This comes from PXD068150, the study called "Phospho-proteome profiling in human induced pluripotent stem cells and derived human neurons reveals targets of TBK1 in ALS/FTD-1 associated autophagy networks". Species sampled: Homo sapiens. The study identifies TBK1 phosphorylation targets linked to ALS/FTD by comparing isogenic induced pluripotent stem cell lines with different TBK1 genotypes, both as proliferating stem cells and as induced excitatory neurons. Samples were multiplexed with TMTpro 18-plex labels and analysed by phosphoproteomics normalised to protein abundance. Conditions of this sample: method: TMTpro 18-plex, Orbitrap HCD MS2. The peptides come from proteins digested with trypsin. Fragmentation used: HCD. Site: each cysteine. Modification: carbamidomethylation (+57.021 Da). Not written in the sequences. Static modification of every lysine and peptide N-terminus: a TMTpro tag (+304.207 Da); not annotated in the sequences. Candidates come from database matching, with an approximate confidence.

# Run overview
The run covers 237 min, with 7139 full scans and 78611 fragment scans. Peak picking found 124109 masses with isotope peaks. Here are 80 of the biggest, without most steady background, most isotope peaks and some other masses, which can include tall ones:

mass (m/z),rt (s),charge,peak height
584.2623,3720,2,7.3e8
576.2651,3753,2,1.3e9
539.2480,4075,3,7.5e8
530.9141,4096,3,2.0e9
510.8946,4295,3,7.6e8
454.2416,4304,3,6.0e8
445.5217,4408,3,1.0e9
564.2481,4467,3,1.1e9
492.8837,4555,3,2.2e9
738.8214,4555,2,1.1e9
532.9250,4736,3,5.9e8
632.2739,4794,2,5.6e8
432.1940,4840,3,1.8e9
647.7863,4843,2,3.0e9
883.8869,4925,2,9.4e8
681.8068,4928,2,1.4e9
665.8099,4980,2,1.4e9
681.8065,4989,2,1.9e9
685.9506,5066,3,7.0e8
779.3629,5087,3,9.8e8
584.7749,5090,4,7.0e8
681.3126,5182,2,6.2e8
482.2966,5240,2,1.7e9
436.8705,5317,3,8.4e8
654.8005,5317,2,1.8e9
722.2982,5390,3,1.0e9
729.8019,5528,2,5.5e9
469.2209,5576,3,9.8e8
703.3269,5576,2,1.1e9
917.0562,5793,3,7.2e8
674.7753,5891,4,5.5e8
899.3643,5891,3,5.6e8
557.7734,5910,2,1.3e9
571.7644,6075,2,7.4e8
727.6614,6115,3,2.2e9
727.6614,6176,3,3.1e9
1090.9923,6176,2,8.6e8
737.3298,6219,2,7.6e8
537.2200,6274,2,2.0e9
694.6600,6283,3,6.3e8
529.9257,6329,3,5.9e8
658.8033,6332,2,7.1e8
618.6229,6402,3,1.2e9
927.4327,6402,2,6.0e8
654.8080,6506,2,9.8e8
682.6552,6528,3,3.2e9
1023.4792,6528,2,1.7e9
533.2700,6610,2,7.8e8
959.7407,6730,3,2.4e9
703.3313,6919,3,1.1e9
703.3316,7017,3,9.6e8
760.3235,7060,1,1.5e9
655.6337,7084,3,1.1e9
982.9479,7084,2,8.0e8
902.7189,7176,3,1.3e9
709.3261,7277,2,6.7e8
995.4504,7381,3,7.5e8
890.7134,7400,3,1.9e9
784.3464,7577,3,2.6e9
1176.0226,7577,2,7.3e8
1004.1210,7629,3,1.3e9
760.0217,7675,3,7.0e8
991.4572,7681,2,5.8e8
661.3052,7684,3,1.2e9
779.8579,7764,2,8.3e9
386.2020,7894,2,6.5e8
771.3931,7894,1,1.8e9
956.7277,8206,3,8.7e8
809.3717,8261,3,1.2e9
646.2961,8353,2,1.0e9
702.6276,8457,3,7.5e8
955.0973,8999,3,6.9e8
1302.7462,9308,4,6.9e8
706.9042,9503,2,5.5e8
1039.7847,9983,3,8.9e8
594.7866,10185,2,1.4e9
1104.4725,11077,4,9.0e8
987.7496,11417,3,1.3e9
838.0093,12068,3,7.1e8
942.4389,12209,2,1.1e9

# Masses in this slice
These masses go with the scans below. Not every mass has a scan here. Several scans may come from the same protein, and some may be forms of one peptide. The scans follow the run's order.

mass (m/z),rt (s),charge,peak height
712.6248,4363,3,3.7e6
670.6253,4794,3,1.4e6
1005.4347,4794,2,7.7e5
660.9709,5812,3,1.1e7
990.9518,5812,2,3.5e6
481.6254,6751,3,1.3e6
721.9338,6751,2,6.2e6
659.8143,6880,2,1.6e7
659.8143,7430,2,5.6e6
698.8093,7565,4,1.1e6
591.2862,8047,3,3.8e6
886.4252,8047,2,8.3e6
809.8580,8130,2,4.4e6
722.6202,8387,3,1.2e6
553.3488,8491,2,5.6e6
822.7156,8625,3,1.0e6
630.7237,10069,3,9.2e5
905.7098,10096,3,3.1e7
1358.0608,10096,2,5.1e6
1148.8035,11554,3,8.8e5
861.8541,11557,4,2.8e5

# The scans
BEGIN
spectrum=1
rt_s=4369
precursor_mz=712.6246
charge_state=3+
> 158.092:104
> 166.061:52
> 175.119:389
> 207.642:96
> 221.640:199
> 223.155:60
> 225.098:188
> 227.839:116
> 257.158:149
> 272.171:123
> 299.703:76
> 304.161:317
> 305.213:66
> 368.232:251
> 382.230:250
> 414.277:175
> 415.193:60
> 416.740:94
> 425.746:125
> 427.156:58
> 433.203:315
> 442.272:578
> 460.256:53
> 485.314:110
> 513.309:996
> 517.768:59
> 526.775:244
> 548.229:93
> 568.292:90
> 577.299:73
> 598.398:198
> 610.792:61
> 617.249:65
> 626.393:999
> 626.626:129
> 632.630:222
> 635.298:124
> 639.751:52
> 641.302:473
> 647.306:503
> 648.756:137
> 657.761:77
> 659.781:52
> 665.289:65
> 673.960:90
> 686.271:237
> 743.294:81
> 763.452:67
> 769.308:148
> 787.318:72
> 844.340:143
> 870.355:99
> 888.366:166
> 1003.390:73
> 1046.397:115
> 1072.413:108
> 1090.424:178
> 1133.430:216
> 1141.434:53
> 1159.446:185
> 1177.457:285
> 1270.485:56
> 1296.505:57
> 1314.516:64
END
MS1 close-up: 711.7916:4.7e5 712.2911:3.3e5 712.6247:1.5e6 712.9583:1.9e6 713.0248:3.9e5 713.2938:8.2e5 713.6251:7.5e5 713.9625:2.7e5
Assigned peaks: 175.119 is y1+, 304.161 is y2+, 433.203 is y3+, 548.229 is y4+, 442.272 is b1+, 221.640 is b1++, 513.309 is b2+, 257.158 is b2++, 626.393 is b3+, 763.452 is b4+, 382.230 is b4++, 425.746 is b5++, 158.092 is y1-NH3+, 415.193 is y3-H2O+, 617.249 is y5-H3PO4+, 416.740 is b5-H2O++, 460.256 is b6-H3PO4++, 517.768 is b7-H3PO4++, 568.292 is b8-H3PO4++, 414.277 is a1+, 485.314 is a2+, 598.398 is a3+, 225.098 is int HS, 305.213 is cleaved tag
Candidate: HAIHSS[Phospho]DTTSS[Phospho]DEER
Estimated confidence: 0.35
Lower-ranked matches: HAIHS[Phospho]SDTTSS[Phospho]DEER - 0.20; HAIHSSDTTS[Phospho]S[Phospho]DEER - 0.10; HAIHSS[Phospho]DTTS[Phospho]SDEER - 0.10
Same sequence; the site is what is uncertain.
Protein: ATPase family AAA domain-containing protein 2B (ATAD2B, Q9ULI0), if the peptide is right

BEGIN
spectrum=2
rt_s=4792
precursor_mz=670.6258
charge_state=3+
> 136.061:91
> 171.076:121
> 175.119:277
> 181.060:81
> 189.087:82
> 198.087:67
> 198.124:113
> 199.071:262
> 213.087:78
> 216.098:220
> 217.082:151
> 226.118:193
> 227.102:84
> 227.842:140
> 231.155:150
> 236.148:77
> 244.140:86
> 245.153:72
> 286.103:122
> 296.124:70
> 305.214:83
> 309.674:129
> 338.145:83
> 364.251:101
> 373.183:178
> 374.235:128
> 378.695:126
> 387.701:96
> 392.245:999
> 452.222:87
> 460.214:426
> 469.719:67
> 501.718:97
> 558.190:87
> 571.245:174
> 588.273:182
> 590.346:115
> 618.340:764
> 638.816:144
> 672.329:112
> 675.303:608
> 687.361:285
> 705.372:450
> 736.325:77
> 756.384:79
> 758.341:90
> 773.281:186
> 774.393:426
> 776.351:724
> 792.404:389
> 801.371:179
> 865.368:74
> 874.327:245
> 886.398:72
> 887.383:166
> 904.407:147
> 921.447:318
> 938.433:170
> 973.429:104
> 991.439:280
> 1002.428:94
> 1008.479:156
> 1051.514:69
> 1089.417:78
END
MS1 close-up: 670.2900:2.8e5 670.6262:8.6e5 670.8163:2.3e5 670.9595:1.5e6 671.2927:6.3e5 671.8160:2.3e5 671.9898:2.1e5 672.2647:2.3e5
Assigned peaks: 175.119 is y1+, 558.190 is y4+, 773.281 is y6+, 874.327 is y7+, 1089.417 is y9+, 392.245 is b1+, 618.340 is b3+, 705.372 is b4+, 792.404 is b5+, 921.447 is b6+, 1008.479 is b7+, 244.140 is y2-H3PO4+, 373.183 is y3-H3PO4+, 460.214 is y4-H3PO4+, 588.273 is y5-H3PO4+, 675.303 is y6-H3PO4+, 776.351 is y7-H3PO4+, 904.407 is y8-H3PO4+, 991.439 is y9-H3PO4+, 687.361 is b4-H2O+, 774.393 is b5-H2O+, 364.251 is a1+, 590.346 is a3+, 171.076 is int TS-H2O, 189.087 is int TS, 198.087 is int SQ-H2O, 199.071 is int ES-H2O, 216.098 is int SQ, 217.082 is int ES, 227.102 is int PE, 305.214 is cleaved tag
Candidate: SPESSESQTSQSES[Phospho]R
Estimated confidence: 0.95
Lower-ranked matches: -
Protein: Actin remodeling regulator NHS (NHS, Q6T4R5)

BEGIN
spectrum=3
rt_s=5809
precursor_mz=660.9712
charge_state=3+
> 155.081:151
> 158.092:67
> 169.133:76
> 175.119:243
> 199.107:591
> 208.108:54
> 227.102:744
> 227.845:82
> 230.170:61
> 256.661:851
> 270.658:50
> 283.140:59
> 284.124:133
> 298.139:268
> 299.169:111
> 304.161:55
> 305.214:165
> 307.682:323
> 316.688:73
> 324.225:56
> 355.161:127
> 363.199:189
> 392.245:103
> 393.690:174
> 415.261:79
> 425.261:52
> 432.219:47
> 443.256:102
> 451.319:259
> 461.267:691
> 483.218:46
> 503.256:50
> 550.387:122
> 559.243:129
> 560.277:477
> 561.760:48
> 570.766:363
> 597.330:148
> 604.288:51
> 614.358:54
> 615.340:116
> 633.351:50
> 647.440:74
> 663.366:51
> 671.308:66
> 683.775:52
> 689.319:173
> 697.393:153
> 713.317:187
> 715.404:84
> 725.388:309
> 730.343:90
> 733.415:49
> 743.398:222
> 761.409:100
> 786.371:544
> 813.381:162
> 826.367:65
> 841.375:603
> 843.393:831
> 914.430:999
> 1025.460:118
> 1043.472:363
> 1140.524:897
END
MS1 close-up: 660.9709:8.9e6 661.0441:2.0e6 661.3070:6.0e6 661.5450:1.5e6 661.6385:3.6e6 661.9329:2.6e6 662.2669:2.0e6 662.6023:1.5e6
Assigned peaks: 175.119 is y1+, 304.161 is y2+, 432.219 is y3+, 503.256 is y4+, 560.277 is y5+, 689.319 is y6+, 786.371 is y7+, 393.690 is y7++, 843.393 is y8+, 914.430 is y9+, 1043.472 is y10+, 1140.524 is y11+, 570.766 is y11++, 392.245 is b1+, 559.243 is b2+, 713.317 is b4+, 841.375 is b5+, 158.092 is y1-NH3+, 671.308 is y6-H2O+, 826.367 is y8-NH3+, 1025.460 is y10-H2O+, 561.760 is y11-H2O++, 461.267 is b2-H3PO4+, 615.340 is b4-H3PO4+, 743.398 is b5-H3PO4+, 813.381 is a5+, 155.081 is int PG, 199.107 is int PE-CO, 227.102 is int PE, 283.140 is int PGQ, 284.124 is int GPE, 298.139 is int PEA, 355.161 is int QPE, 483.218 is int PEGAQ, 305.214 is cleaved tag
Candidate: SS[Phospho]PGQPEAGPEGAQER
Estimated confidence: 0.98
Lower-ranked matches: -
Protein: Alpha-taxilin (TXLNA, P40222)

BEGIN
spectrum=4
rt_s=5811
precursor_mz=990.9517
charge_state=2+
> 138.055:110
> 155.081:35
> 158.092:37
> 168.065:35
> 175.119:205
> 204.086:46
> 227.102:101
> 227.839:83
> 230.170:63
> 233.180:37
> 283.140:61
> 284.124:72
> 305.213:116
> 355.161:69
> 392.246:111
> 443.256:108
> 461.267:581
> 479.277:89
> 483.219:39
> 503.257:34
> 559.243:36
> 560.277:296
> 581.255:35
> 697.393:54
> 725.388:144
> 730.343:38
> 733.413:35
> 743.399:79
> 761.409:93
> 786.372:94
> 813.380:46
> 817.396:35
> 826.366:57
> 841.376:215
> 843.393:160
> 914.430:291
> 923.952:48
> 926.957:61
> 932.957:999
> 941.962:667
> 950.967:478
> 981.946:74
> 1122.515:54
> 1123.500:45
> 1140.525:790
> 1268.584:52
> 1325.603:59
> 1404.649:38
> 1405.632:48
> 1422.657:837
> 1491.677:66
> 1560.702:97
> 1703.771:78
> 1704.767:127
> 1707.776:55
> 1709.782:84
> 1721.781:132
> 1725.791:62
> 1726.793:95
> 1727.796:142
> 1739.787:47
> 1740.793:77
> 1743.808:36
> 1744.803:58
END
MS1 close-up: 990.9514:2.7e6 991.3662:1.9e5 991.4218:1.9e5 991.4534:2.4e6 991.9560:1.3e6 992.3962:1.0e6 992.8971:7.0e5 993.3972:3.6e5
Same neutral mass as scan 3, in a different charge state and at about the same time. Shared peaks include that scan's b5+, y1+, y4+, y5+, y7+, y8+, y9+ and y11+.
Assigned peaks: 175.119 is y1+, 503.257 is y4+, 560.277 is y5+, 786.372 is y7+, 843.393 is y8+, 914.430 is y9+, 1140.525 is y11+, 1268.584 is y12+, 1325.603 is y13+, 1422.657 is y14+, 392.246 is b1+, 559.243 is b2+, 841.376 is b5+, 158.092 is y1-NH3+, 826.366 is y8-NH3+, 1122.515 is y11-H2O+, 1123.500 is y11-NH3+, 1404.649 is y14-H2O+, 1405.632 is y14-NH3+, 1491.677 is y15-H3PO4+, 461.267 is b2-H3PO4+, 743.399 is b5-H3PO4+, 813.380 is a5+, 941.962 is p-H3PO4++, 981.946 is p-H2O++, 155.081 is int PG, 227.102 is int PE, 283.140 is int PGQ, 284.124 is int GPE, 355.161 is int QPE, 483.219 is int PEGAQ, 581.255 is int PEAGPE, 305.213 is cleaved tag
Candidate: SS[Phospho]PGQPEAGPEGAQER
Estimated confidence: 0.99
Lower-ranked matches: -
Protein: Alpha-taxilin (TXLNA, P40222)

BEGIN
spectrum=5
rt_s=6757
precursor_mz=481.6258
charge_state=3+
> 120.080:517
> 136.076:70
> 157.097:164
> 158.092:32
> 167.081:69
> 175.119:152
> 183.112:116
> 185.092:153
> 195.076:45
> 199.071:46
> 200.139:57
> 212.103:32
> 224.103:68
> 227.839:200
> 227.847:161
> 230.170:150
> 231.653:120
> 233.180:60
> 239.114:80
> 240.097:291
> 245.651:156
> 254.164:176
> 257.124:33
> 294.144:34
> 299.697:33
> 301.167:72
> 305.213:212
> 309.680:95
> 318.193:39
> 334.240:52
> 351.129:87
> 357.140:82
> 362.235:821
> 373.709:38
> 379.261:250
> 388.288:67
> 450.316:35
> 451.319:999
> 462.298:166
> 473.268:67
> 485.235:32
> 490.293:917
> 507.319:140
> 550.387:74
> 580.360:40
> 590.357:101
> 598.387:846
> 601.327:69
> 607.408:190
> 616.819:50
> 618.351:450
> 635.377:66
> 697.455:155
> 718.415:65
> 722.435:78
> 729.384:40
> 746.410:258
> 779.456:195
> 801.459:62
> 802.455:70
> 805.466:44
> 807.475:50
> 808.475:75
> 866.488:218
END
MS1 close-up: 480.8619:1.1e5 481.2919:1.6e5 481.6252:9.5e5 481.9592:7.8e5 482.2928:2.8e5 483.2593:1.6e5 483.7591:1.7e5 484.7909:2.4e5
Assigned peaks: 451.319 is y1+, 598.387 is y2+, 299.697 is y2++, 697.455 is y3+, 362.235 is b1+, 490.293 is b2+, 618.351 is b3+, 746.410 is b4+, 473.268 is b2-NH3+, 601.327 is b3-NH3+, 729.384 is b4-NH3+, 334.240 is a1+, 462.298 is a2+, 590.357 is a3+, 718.415 is a4+, 257.124 is int QQ, 120.080 is imm. F, 305.213 is cleaved tag
Candidate: GQQQVFK
Estimated confidence: 0.99
Lower-ranked matches: -
Protein: Trifunctional enzyme subunit alpha, mitochondrial (HADHA, P40939)

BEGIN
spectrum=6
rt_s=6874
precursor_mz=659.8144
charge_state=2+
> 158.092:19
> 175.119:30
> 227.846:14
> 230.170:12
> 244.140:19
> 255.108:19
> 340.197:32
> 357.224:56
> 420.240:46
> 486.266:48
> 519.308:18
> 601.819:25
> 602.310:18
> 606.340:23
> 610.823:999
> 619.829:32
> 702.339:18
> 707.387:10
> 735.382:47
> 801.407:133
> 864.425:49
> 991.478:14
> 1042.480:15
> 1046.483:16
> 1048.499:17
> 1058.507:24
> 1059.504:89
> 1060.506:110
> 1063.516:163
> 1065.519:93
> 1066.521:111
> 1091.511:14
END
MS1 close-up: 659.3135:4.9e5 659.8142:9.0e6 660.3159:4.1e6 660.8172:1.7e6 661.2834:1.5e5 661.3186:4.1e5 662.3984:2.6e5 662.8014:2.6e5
Assigned peaks: 175.119 is y1+, 420.240 is b1+, 519.308 is b2+, 606.340 is b3+, 735.382 is b4+, 864.425 is b5+, 158.092 is y1-NH3+, 244.140 is y2-H3PO4+, 357.224 is y3-H3PO4+, 486.266 is y4-H3PO4+, 702.339 is y6-H3PO4+, 801.407 is y7-H3PO4+, 707.387 is a4+, 610.823 is p-H3PO4++
Candidate: DVSEELS[Phospho]R
Estimated confidence: 0.99
Lower-ranked matches: -
Protein: Alpha-taxilin (TXLNA, P40222)

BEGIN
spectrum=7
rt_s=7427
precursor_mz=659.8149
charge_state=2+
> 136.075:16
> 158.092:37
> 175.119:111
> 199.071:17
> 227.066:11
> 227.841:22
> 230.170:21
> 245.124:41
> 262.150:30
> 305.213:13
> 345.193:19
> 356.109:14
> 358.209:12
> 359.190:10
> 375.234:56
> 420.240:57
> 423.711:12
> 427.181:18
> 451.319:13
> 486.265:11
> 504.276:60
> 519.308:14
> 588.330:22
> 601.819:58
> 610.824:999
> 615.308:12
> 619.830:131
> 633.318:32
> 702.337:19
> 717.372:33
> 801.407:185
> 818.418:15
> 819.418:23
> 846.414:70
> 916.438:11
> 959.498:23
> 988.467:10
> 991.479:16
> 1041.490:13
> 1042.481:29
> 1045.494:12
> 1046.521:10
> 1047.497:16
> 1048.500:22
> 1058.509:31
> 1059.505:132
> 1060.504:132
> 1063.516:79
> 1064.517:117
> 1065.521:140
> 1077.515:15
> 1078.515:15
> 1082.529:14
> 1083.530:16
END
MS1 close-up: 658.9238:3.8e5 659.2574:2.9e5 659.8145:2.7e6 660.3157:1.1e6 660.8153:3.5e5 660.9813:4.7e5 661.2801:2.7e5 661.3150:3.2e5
Same precursor as scan 6, but 9 min later. A modification may sit on another residue here, which would move the fragments between the two sites. Recurring here: that scan's b1+, b2+ and y1+.
Assigned peaks: 175.119 is y1+, 262.150 is y2+, 375.234 is y3+, 504.276 is y4+, 633.318 is y5+, 420.240 is b1+, 519.308 is b2+, 158.092 is y1-NH3+, 245.124 is y2-NH3+, 358.209 is y3-NH3+, 486.265 is y4-H2O+, 615.308 is y5-H2O+, 702.337 is y6-H3PO4+, 801.407 is y7-H3PO4+, 588.330 is b3-H3PO4+, 717.372 is b4-H3PO4+, 846.414 is b5-H3PO4+, 959.498 is b6-H3PO4+, 1046.521 is b7-H3PO4+, 610.824 is p-H3PO4++, 305.213 is cleaved tag
Candidate: DVS[Phospho]EELSR
Estimated confidence: 0.99
Lower-ranked matches: -
Protein: Alpha-taxilin (TXLNA, P40222)

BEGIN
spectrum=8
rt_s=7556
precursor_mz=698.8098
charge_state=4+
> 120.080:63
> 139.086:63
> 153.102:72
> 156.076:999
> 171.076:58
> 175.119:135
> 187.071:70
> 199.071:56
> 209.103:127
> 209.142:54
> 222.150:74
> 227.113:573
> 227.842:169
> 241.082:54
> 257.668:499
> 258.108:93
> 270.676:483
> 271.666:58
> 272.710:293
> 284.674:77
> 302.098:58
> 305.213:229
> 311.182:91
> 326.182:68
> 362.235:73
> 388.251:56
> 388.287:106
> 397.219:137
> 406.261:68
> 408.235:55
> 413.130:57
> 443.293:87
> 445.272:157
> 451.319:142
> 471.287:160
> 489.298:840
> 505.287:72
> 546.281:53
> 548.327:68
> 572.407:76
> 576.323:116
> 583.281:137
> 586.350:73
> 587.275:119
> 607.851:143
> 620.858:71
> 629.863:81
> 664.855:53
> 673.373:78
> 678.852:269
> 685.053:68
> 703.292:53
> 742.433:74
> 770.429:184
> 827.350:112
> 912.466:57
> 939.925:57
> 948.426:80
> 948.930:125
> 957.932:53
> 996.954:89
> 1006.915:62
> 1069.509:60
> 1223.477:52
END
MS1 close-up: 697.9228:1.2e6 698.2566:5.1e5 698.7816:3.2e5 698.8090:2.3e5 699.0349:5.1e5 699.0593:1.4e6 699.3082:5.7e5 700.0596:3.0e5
Assigned peaks: 156.076 is y1+, 227.113 is y2+, 326.182 is y3+, 397.219 is y4+, 583.281 is y6+, 827.350 is y8+, 406.261 is b1+, 587.275 is b2+, 546.281 is b7++, 678.852 is b10++, 209.103 is y2-H2O+, 489.298 is b2-H3PO4+, 586.350 is b3-H3PO4+, 629.863 is b10-H3PO4++, 258.108 is int GEA, 302.098 is int EDG, 311.182 is int PGR, 408.235 is int PPGR, 505.287 is int PPPGR, 576.323 is int PGRPPA, 305.213 is cleaved tag
Candidate: TT[Phospho]PPPGRPPAPSS[Phospho]EEEDGEAVAH
Estimated confidence: 0.50
Lower-ranked matches: TT[Phospho]PPPGRPPAPS[Phospho]SEEEDGEAVAH - 0.45
Same sequence; the site is what is uncertain.
Protein: Protein LRATD2 (LRATD2, Q96KN1)

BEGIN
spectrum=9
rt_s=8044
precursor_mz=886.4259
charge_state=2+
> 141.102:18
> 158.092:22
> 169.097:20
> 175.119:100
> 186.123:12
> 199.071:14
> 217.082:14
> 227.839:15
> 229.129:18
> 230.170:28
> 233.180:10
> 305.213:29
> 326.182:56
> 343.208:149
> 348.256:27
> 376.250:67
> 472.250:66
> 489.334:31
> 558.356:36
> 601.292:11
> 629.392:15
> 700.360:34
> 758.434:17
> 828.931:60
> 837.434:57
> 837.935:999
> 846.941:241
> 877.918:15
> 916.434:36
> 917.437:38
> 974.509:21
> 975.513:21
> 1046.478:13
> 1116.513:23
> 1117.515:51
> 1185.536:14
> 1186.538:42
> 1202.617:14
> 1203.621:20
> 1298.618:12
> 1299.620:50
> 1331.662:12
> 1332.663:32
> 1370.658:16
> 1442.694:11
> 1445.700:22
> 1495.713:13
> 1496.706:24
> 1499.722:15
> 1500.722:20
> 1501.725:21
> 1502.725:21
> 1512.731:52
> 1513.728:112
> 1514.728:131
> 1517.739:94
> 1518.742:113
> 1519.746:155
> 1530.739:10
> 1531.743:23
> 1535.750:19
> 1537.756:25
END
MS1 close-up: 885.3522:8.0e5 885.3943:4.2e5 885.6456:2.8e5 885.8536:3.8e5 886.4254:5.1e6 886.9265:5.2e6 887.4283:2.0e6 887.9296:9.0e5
Assigned peaks: 175.119 is y1+, 343.208 is y3+, 472.250 is y4+, 601.292 is y5+, 700.360 is y6+, 916.434 is y8+, 1116.513 is y10+, 376.250 is b1+, 489.334 is b2+, 158.092 is y1-NH3+, 229.129 is y2-NH3+, 326.182 is y3-NH3+, 1185.536 is y11-H3PO4+, 1298.618 is y12-H3PO4+, 558.356 is b3-H3PO4+, 629.392 is b4-H3PO4+, 758.434 is b5-H3PO4+, 974.509 is b7-H3PO4+, 1202.617 is b9-H3PO4+, 1331.662 is b10-H3PO4+, 348.256 is a1+, 837.434 is p-H3PO4++, 305.213 is cleaved tag, 917.437 is y8+ isotope, 975.513 is b7-H3PO4+ isotope, 1203.621 is b9-H3PO4+ isotope
Candidate: ALS[Phospho]AESEVEEPAR
Estimated confidence: 0.99
Lower-ranked matches: -
Protein: Zinc finger protein 513 (ZNF513, Q8N8E2)

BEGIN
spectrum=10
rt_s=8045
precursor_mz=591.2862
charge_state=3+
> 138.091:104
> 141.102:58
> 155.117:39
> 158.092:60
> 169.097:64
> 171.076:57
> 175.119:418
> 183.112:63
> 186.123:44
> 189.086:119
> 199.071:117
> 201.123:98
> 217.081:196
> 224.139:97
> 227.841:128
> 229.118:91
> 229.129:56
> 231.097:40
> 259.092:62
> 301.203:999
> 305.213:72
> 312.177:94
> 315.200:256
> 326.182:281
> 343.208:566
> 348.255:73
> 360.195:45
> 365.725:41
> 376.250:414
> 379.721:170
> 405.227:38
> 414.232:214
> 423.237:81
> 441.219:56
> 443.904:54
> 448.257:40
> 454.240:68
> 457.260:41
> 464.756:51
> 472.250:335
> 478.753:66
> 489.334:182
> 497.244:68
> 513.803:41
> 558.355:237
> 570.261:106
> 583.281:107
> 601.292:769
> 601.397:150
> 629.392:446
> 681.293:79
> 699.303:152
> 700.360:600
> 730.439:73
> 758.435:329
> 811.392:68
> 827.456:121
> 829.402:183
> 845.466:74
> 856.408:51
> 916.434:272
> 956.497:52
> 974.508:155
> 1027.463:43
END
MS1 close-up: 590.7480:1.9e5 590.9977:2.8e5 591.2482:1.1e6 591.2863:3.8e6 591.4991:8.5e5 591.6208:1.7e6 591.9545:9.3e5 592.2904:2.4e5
The same neutral mass as scan 9, in a different charge state and at about the same time. Recurring here: that scan's b1+, b2+, y1+, y3+, y4+, y5+, y6+ and y8+.
Assigned peaks: 175.119 is y1+, 343.208 is y3+, 472.250 is y4+, 601.292 is y5+, 700.360 is y6+, 829.402 is y7+, 916.434 is y8+, 376.250 is b1+, 489.334 is b2+, 856.408 is b5+, 158.092 is y1-NH3+, 229.129 is y2-NH3+, 326.182 is y3-NH3+, 454.240 is y4-H2O+, 583.281 is y5-H2O+, 811.392 is y7-H2O+, 1027.463 is y9-H2O+, 558.355 is b3-H3PO4+, 629.392 is b4-H3PO4+, 758.435 is b5-H3PO4+, 845.466 is b6-H3PO4+, 974.508 is b7-H3PO4+, 348.255 is a1+, 141.102 is int PA-CO, 169.097 is int PA, 189.086 is int ES-CO, 199.071 is int ES-H2O, 201.123 is int EV-CO, 217.081 is int ES, 229.118 is int EV, 231.097 is int EE-CO, 259.092 is int EE, 305.213 is cleaved tag
Candidate: ALS[Phospho]AESEVEEPAR
Estimated confidence: 0.99
Lower-ranked matches: -
Protein: Zinc finger protein 513 (ZNF513, Q8N8E2)

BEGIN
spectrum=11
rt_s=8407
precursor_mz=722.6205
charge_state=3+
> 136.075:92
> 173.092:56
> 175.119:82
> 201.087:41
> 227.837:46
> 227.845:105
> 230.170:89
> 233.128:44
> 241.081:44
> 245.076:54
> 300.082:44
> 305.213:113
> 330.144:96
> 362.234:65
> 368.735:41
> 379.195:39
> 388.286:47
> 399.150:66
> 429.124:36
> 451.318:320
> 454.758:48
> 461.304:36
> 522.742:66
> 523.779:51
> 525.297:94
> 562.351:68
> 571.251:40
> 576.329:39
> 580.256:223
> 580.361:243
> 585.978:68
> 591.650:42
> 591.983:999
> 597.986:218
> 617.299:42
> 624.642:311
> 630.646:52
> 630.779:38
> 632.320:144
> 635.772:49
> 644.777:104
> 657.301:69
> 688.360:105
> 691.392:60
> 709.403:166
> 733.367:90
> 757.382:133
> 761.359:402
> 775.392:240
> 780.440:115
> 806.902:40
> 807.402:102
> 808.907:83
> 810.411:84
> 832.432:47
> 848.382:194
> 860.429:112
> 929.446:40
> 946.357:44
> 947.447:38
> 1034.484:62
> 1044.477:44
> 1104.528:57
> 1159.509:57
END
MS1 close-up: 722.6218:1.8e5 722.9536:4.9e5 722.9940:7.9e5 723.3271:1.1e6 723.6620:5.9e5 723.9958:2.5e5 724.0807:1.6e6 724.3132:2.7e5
Assigned peaks: 451.318 is y1+, 580.361 is y2+, 368.735 is y3++, 454.758 is y5++, 362.234 is b1+, 461.304 is b2+, 562.351 is y2-H2O+, 305.213 is cleaved tag
Candidate: GVS[Phospho]S[Phospho]ES[Phospho]S[Phospho]GDREK
Estimated confidence: 0.70
Lower-ranked matches: -
Protein: Splicing factor 3B subunit 2 (SF3B2, Q13435), if the peptide is right

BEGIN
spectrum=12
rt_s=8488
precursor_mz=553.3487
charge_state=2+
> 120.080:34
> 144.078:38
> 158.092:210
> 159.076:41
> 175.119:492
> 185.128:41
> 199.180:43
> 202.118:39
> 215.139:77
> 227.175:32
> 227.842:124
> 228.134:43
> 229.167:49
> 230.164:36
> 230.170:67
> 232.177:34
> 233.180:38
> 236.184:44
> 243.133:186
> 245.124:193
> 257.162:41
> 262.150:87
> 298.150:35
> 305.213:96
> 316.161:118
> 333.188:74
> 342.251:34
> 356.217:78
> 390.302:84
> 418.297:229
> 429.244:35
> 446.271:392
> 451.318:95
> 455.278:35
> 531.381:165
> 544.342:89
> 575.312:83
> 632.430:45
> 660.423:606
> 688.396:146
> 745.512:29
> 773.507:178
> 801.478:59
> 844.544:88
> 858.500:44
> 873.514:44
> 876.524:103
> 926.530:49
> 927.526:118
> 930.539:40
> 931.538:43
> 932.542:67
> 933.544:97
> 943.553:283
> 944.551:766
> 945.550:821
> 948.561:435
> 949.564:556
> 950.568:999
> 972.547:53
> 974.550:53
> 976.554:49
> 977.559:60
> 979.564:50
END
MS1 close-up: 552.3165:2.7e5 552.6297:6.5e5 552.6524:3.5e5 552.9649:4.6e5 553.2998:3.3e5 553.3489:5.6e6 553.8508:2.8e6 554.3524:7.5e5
Assigned peaks: 175.119 is y1+, 262.150 is y2+, 333.188 is y3+, 446.271 is y4+, 575.312 is y5+, 688.396 is y6+, 418.297 is b1+, 531.381 is b2+, 660.423 is b3+, 773.507 is b4+, 844.544 is b5+, 158.092 is y1-NH3+, 245.124 is y2-NH3+, 316.161 is y3-NH3+, 429.244 is y4-NH3+, 390.302 is a1+, 632.430 is a3+, 745.512 is a4+, 544.342 is p-H2O++, 356.217 is int LEL, 305.213 is cleaved tag
Candidate: LLELASR
Estimated confidence: 0.80
Lower-ranked matches: LIEIASR - 0.20
I/L variants: identical fragment masses.
Protein: Vigilin (HDLBP, Q00341) (or a close relative)

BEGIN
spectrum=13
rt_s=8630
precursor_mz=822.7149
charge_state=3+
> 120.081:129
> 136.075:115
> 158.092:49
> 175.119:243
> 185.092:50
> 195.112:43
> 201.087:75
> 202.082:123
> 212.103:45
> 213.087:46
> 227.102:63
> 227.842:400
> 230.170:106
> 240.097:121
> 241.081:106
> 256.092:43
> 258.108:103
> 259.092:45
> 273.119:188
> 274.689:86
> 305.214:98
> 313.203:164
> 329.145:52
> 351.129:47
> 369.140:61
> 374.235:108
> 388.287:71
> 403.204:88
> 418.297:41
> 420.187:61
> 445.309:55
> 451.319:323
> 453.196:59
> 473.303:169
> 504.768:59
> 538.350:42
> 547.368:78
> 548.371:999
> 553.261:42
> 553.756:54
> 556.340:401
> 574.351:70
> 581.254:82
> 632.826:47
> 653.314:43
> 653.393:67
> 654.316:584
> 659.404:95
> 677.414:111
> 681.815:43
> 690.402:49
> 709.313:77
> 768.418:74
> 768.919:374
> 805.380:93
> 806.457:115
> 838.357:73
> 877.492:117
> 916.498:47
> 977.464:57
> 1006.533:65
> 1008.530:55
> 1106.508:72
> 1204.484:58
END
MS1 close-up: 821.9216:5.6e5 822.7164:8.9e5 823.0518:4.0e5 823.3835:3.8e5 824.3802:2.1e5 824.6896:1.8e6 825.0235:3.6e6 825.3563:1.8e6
Assigned peaks: 451.319 is y1+, 548.371 is y2+, 274.689 is y2++, 677.414 is y3+, 806.457 is y4+, 877.492 is y5+, 1006.533 is y6+, 1204.484 is b7+, 659.404 is y3-H2O+, 473.303 is b2-H3PO4+, 654.316 is b3-H3PO4+, 977.464 is b6-H3PO4+, 1106.508 is b7-H3PO4+, 329.145 is int QEA, 453.196 is int PPEE, 581.254 is int PPEEQ, 709.313 is int PPEEQQ, 305.214 is cleaved tag
Candidate: S[Phospho]VT[Phospho]PPEEQQEAEEPK
Estimated confidence: 0.99
Lower-ranked matches: -
Protein: M-phase inducer phosphatase 2 (CDC25B, P30305)

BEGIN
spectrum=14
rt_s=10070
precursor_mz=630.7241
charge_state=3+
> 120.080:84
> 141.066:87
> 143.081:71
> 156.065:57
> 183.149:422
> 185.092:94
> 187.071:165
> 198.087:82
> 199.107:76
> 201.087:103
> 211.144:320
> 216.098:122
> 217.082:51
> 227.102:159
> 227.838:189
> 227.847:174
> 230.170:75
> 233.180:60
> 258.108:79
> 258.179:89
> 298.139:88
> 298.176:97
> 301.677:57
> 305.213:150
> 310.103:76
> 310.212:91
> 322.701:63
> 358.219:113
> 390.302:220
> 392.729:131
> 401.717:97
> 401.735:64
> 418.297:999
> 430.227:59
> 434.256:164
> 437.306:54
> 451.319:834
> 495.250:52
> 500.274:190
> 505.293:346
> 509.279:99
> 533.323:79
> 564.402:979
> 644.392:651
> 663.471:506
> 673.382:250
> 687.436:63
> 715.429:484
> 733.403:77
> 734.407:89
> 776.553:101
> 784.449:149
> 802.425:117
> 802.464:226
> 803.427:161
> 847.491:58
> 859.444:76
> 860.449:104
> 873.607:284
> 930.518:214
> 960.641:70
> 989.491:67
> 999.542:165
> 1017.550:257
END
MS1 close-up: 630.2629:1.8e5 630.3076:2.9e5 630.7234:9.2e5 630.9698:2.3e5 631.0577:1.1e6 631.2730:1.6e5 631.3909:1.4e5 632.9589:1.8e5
Assigned peaks: 451.319 is y1+, 564.402 is y2+, 663.471 is y3+, 776.553 is y4+, 873.607 is y5+, 437.306 is y5++, 960.641 is y6+, 418.297 is b1+, 644.392 is b3+, 715.429 is b4+, 802.464 is b5+, 930.518 is b6+, 1017.550 is b7+, 784.449 is b5-H2O+, 999.542 is b7-H2O+, 390.302 is a1+, 687.436 is a4+, 183.149 is int PL-CO, 185.092 is int SP, 198.087 is int SQ-H2O, 199.107 is int PE-CO, 201.087 is int EA, 211.144 is int PL, 216.098 is int SQ, 227.102 is int PE, 298.139 is int PEA, 298.176 is int SPL, 310.212 is int PLV, 305.213 is cleaved tag
Candidate: LPEASQSPLVLK
Estimated confidence: 0.99
Lower-ranked matches: -
Protein: Metastasis-associated protein MTA1 (MTA1, Q13330)

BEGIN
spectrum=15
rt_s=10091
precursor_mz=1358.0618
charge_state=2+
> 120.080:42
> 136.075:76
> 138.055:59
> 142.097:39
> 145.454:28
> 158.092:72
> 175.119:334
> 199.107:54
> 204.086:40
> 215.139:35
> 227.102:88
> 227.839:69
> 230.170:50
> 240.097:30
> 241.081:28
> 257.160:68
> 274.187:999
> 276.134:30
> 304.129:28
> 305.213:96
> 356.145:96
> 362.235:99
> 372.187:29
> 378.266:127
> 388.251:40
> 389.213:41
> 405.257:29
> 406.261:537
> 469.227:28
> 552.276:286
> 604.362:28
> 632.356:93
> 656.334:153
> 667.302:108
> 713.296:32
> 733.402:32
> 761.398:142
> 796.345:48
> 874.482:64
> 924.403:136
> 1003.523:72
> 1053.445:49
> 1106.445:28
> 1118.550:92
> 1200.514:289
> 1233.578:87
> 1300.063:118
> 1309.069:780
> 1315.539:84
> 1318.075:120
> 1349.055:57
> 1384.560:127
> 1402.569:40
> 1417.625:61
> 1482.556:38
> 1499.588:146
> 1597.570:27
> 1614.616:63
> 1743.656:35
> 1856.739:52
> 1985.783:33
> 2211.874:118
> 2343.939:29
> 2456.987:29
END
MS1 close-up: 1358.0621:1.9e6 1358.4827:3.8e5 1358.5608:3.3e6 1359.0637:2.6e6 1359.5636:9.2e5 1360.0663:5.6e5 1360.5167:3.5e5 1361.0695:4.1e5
Assigned peaks: 175.119 is y1+, 274.187 is y2+, 389.213 is y3+, 552.276 is y4+, 667.302 is y5+, 796.345 is y6+, 924.403 is y7+, 1053.445 is y8+, 1200.514 is y9+, 1315.539 is y10+, 1597.570 is y12+, 406.261 is b1+, 632.356 is b3+, 761.398 is b4+, 874.482 is b5+, 1003.523 is b6+, 1118.550 is b7+, 1233.578 is b8+, 158.092 is y1-NH3+, 257.160 is y2-NH3+, 372.187 is y3-NH3+, 1384.560 is y11-H3PO4+, 1499.588 is y12-H3PO4+, 1614.616 is y13-H3PO4+, 1743.656 is y14-H3PO4+, 1856.739 is y15-H3PO4+, 1985.783 is y16-H3PO4+, 2211.874 is y18-H3PO4+, 1106.445 is y18-H3PO4++, 1417.625 is b10-H3PO4+, 2343.939 is b17-H3PO4+, 378.266 is a1+, 604.362 is a3+, 733.402 is a4+, 1309.069 is p-H3PO4++, 1349.055 is p-H2O++, 199.107 is int PE-CO, 227.102 is int PE, 356.145 is int PEE, 469.227 is int PEEL, 713.296 is int PEELED, 120.080 is imm. F, 136.075 is imm. Y, 305.213 is cleaved tag
Candidate: TPEELEDDS[Phospho]DFEQEDYDVR
Estimated confidence: 0.99
Lower-ranked matches: -
Protein: Catenin alpha-2 (CTNNA2, P26232)

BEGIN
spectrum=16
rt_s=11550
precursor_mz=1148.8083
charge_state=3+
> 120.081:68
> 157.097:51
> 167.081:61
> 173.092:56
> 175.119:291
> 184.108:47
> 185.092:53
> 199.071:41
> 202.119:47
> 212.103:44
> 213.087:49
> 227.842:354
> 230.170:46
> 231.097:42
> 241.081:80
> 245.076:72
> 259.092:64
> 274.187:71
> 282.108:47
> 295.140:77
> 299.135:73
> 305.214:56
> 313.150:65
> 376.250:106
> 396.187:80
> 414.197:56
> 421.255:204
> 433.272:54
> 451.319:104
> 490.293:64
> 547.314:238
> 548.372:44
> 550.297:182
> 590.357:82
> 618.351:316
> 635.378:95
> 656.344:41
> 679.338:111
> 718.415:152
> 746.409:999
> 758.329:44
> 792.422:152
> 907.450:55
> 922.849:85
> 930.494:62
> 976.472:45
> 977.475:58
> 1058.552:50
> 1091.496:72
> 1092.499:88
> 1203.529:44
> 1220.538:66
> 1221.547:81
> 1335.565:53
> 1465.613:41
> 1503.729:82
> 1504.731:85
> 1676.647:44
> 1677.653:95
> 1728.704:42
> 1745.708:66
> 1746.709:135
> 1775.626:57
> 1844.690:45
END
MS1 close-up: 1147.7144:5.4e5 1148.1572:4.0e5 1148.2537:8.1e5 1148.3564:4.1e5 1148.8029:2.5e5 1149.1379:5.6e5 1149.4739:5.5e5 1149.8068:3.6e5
Assigned peaks: 175.119 is y1+, 274.187 is y2+, 421.255 is y3+, 550.297 is y4+, 679.338 is y5+, 792.422 is y6+, 907.450 is y7+, 376.250 is b1+, 433.272 is b2+, 490.293 is b3+, 547.314 is b4+, 618.351 is b5+, 746.409 is b6+, 930.494 is b8+, 1058.552 is b9+, 1503.729 is b14+, 976.472 is y8-H3PO4+, 1091.496 is y9-H3PO4+, 1220.538 is y10-H3PO4+, 1335.565 is y11-H3PO4+, 590.357 is a5+, 718.415 is a6+, 157.097 is int PS-CO, 167.081 is int PS-H2O, 173.092 is int TA, 185.092 is int PS, 213.087 is int DP, 231.097 is int EE-CO, 241.081 is int EE-H2O, 245.076 is int DE, 259.092 is int EE, 295.140 is int QPS-H2O, 313.150 is int QPS, 414.197 is int PSQT, 120.081 is imm. F, 305.214 is cleaved tag, 1092.499 is y9-H3PO4+ isotope, 1221.547 is y10-H3PO4+ isotope, 1504.731 is b14+ isotope
Candidate: AGGGAQPSQTATGDPS[Phospho]DEDEDS[Phospho]DLEEFVR
Estimated confidence: 0.90
Lower-ranked matches: AGGGAQPSQT[Phospho]ATGDPSDEDEDS[Phospho]DLEEFVR - 0.05
Same sequence; the site is what is uncertain.
Protein: UV-stimulated scaffold protein A (UVSSA, Q2YD98)

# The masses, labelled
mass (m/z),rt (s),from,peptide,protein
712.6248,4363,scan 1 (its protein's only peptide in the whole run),HAIHSS[Phospho]DTTSS[Phospho]DEER (only a guess),"ATAD2B, if the peptide is right (rests on one peptide)"
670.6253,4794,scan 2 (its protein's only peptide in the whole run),SPESSESQTSQSES[Phospho]R,NHS (rests on one peptide)
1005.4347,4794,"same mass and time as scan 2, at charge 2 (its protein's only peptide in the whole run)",SPESSESQTSQSES[Phospho]R,NHS (rests on one peptide)
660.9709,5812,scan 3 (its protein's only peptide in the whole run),SS[Phospho]PGQPEAGPEGAQER,TXLNA (rests on one peptide)
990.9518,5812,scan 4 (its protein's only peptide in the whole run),SS[Phospho]PGQPEAGPEGAQER,TXLNA (rests on one peptide)
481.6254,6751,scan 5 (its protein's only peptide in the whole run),GQQQVFK,HADHA (rests on one peptide)
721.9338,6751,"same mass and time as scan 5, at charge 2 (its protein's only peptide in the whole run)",GQQQVFK,HADHA (rests on one peptide)
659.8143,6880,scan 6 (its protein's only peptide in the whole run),DVSEELS[Phospho]R,TXLNA (rests on one peptide)
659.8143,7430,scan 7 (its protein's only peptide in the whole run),DVS[Phospho]EELSR,TXLNA (rests on one peptide)
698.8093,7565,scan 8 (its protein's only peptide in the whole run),TT[Phospho]PPPGRPPAPSS[Phospho]EEEDGEAVAH (site uncertain),LRATD2 (rests on one peptide)
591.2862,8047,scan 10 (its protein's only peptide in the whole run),ALS[Phospho]AESEVEEPAR,ZNF513 (rests on one peptide)
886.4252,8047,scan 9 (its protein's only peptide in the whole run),ALS[Phospho]AESEVEEPAR,ZNF513 (rests on one peptide)
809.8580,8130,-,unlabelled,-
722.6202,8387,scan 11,GVS[Phospho]S[Phospho]ES[Phospho]S[Phospho]GDREK (uncertain),"SF3B2, if the peptide is right"
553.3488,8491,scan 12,LLELASR (I or L uncertain),HDLBP (or a close relative)
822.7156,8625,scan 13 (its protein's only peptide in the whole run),S[Phospho]VT[Phospho]PPEEQQEAEEPK,CDC25B (rests on one peptide)
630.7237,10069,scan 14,LPEASQSPLVLK,MTA1
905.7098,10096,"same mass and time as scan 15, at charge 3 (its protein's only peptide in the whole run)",TPEELEDDS[Phospho]DFEQEDYDVR,CTNNA2 (rests on one peptide)
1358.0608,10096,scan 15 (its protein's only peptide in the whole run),TPEELEDDS[Phospho]DFEQEDYDVR,CTNNA2 (rests on one peptide)
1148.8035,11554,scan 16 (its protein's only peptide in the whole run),AGGGAQPSQTATGDPS[Phospho]DEDEDS[Phospho]DLEEFVR (site uncertain),UVSSA (rests on one peptide)
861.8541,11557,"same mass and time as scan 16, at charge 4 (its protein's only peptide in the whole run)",AGGGAQPSQTATGDPS[Phospho]DEDEDS[Phospho]DLEEFVR (site uncertain),UVSSA (rests on one peptide)

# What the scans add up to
- Scans 3, 4, 6 and 7: 2 peptides of Alpha-taxilin (TXLNA, P40222). These scans cover residues 18-33 and 70-77 of its 546 residues.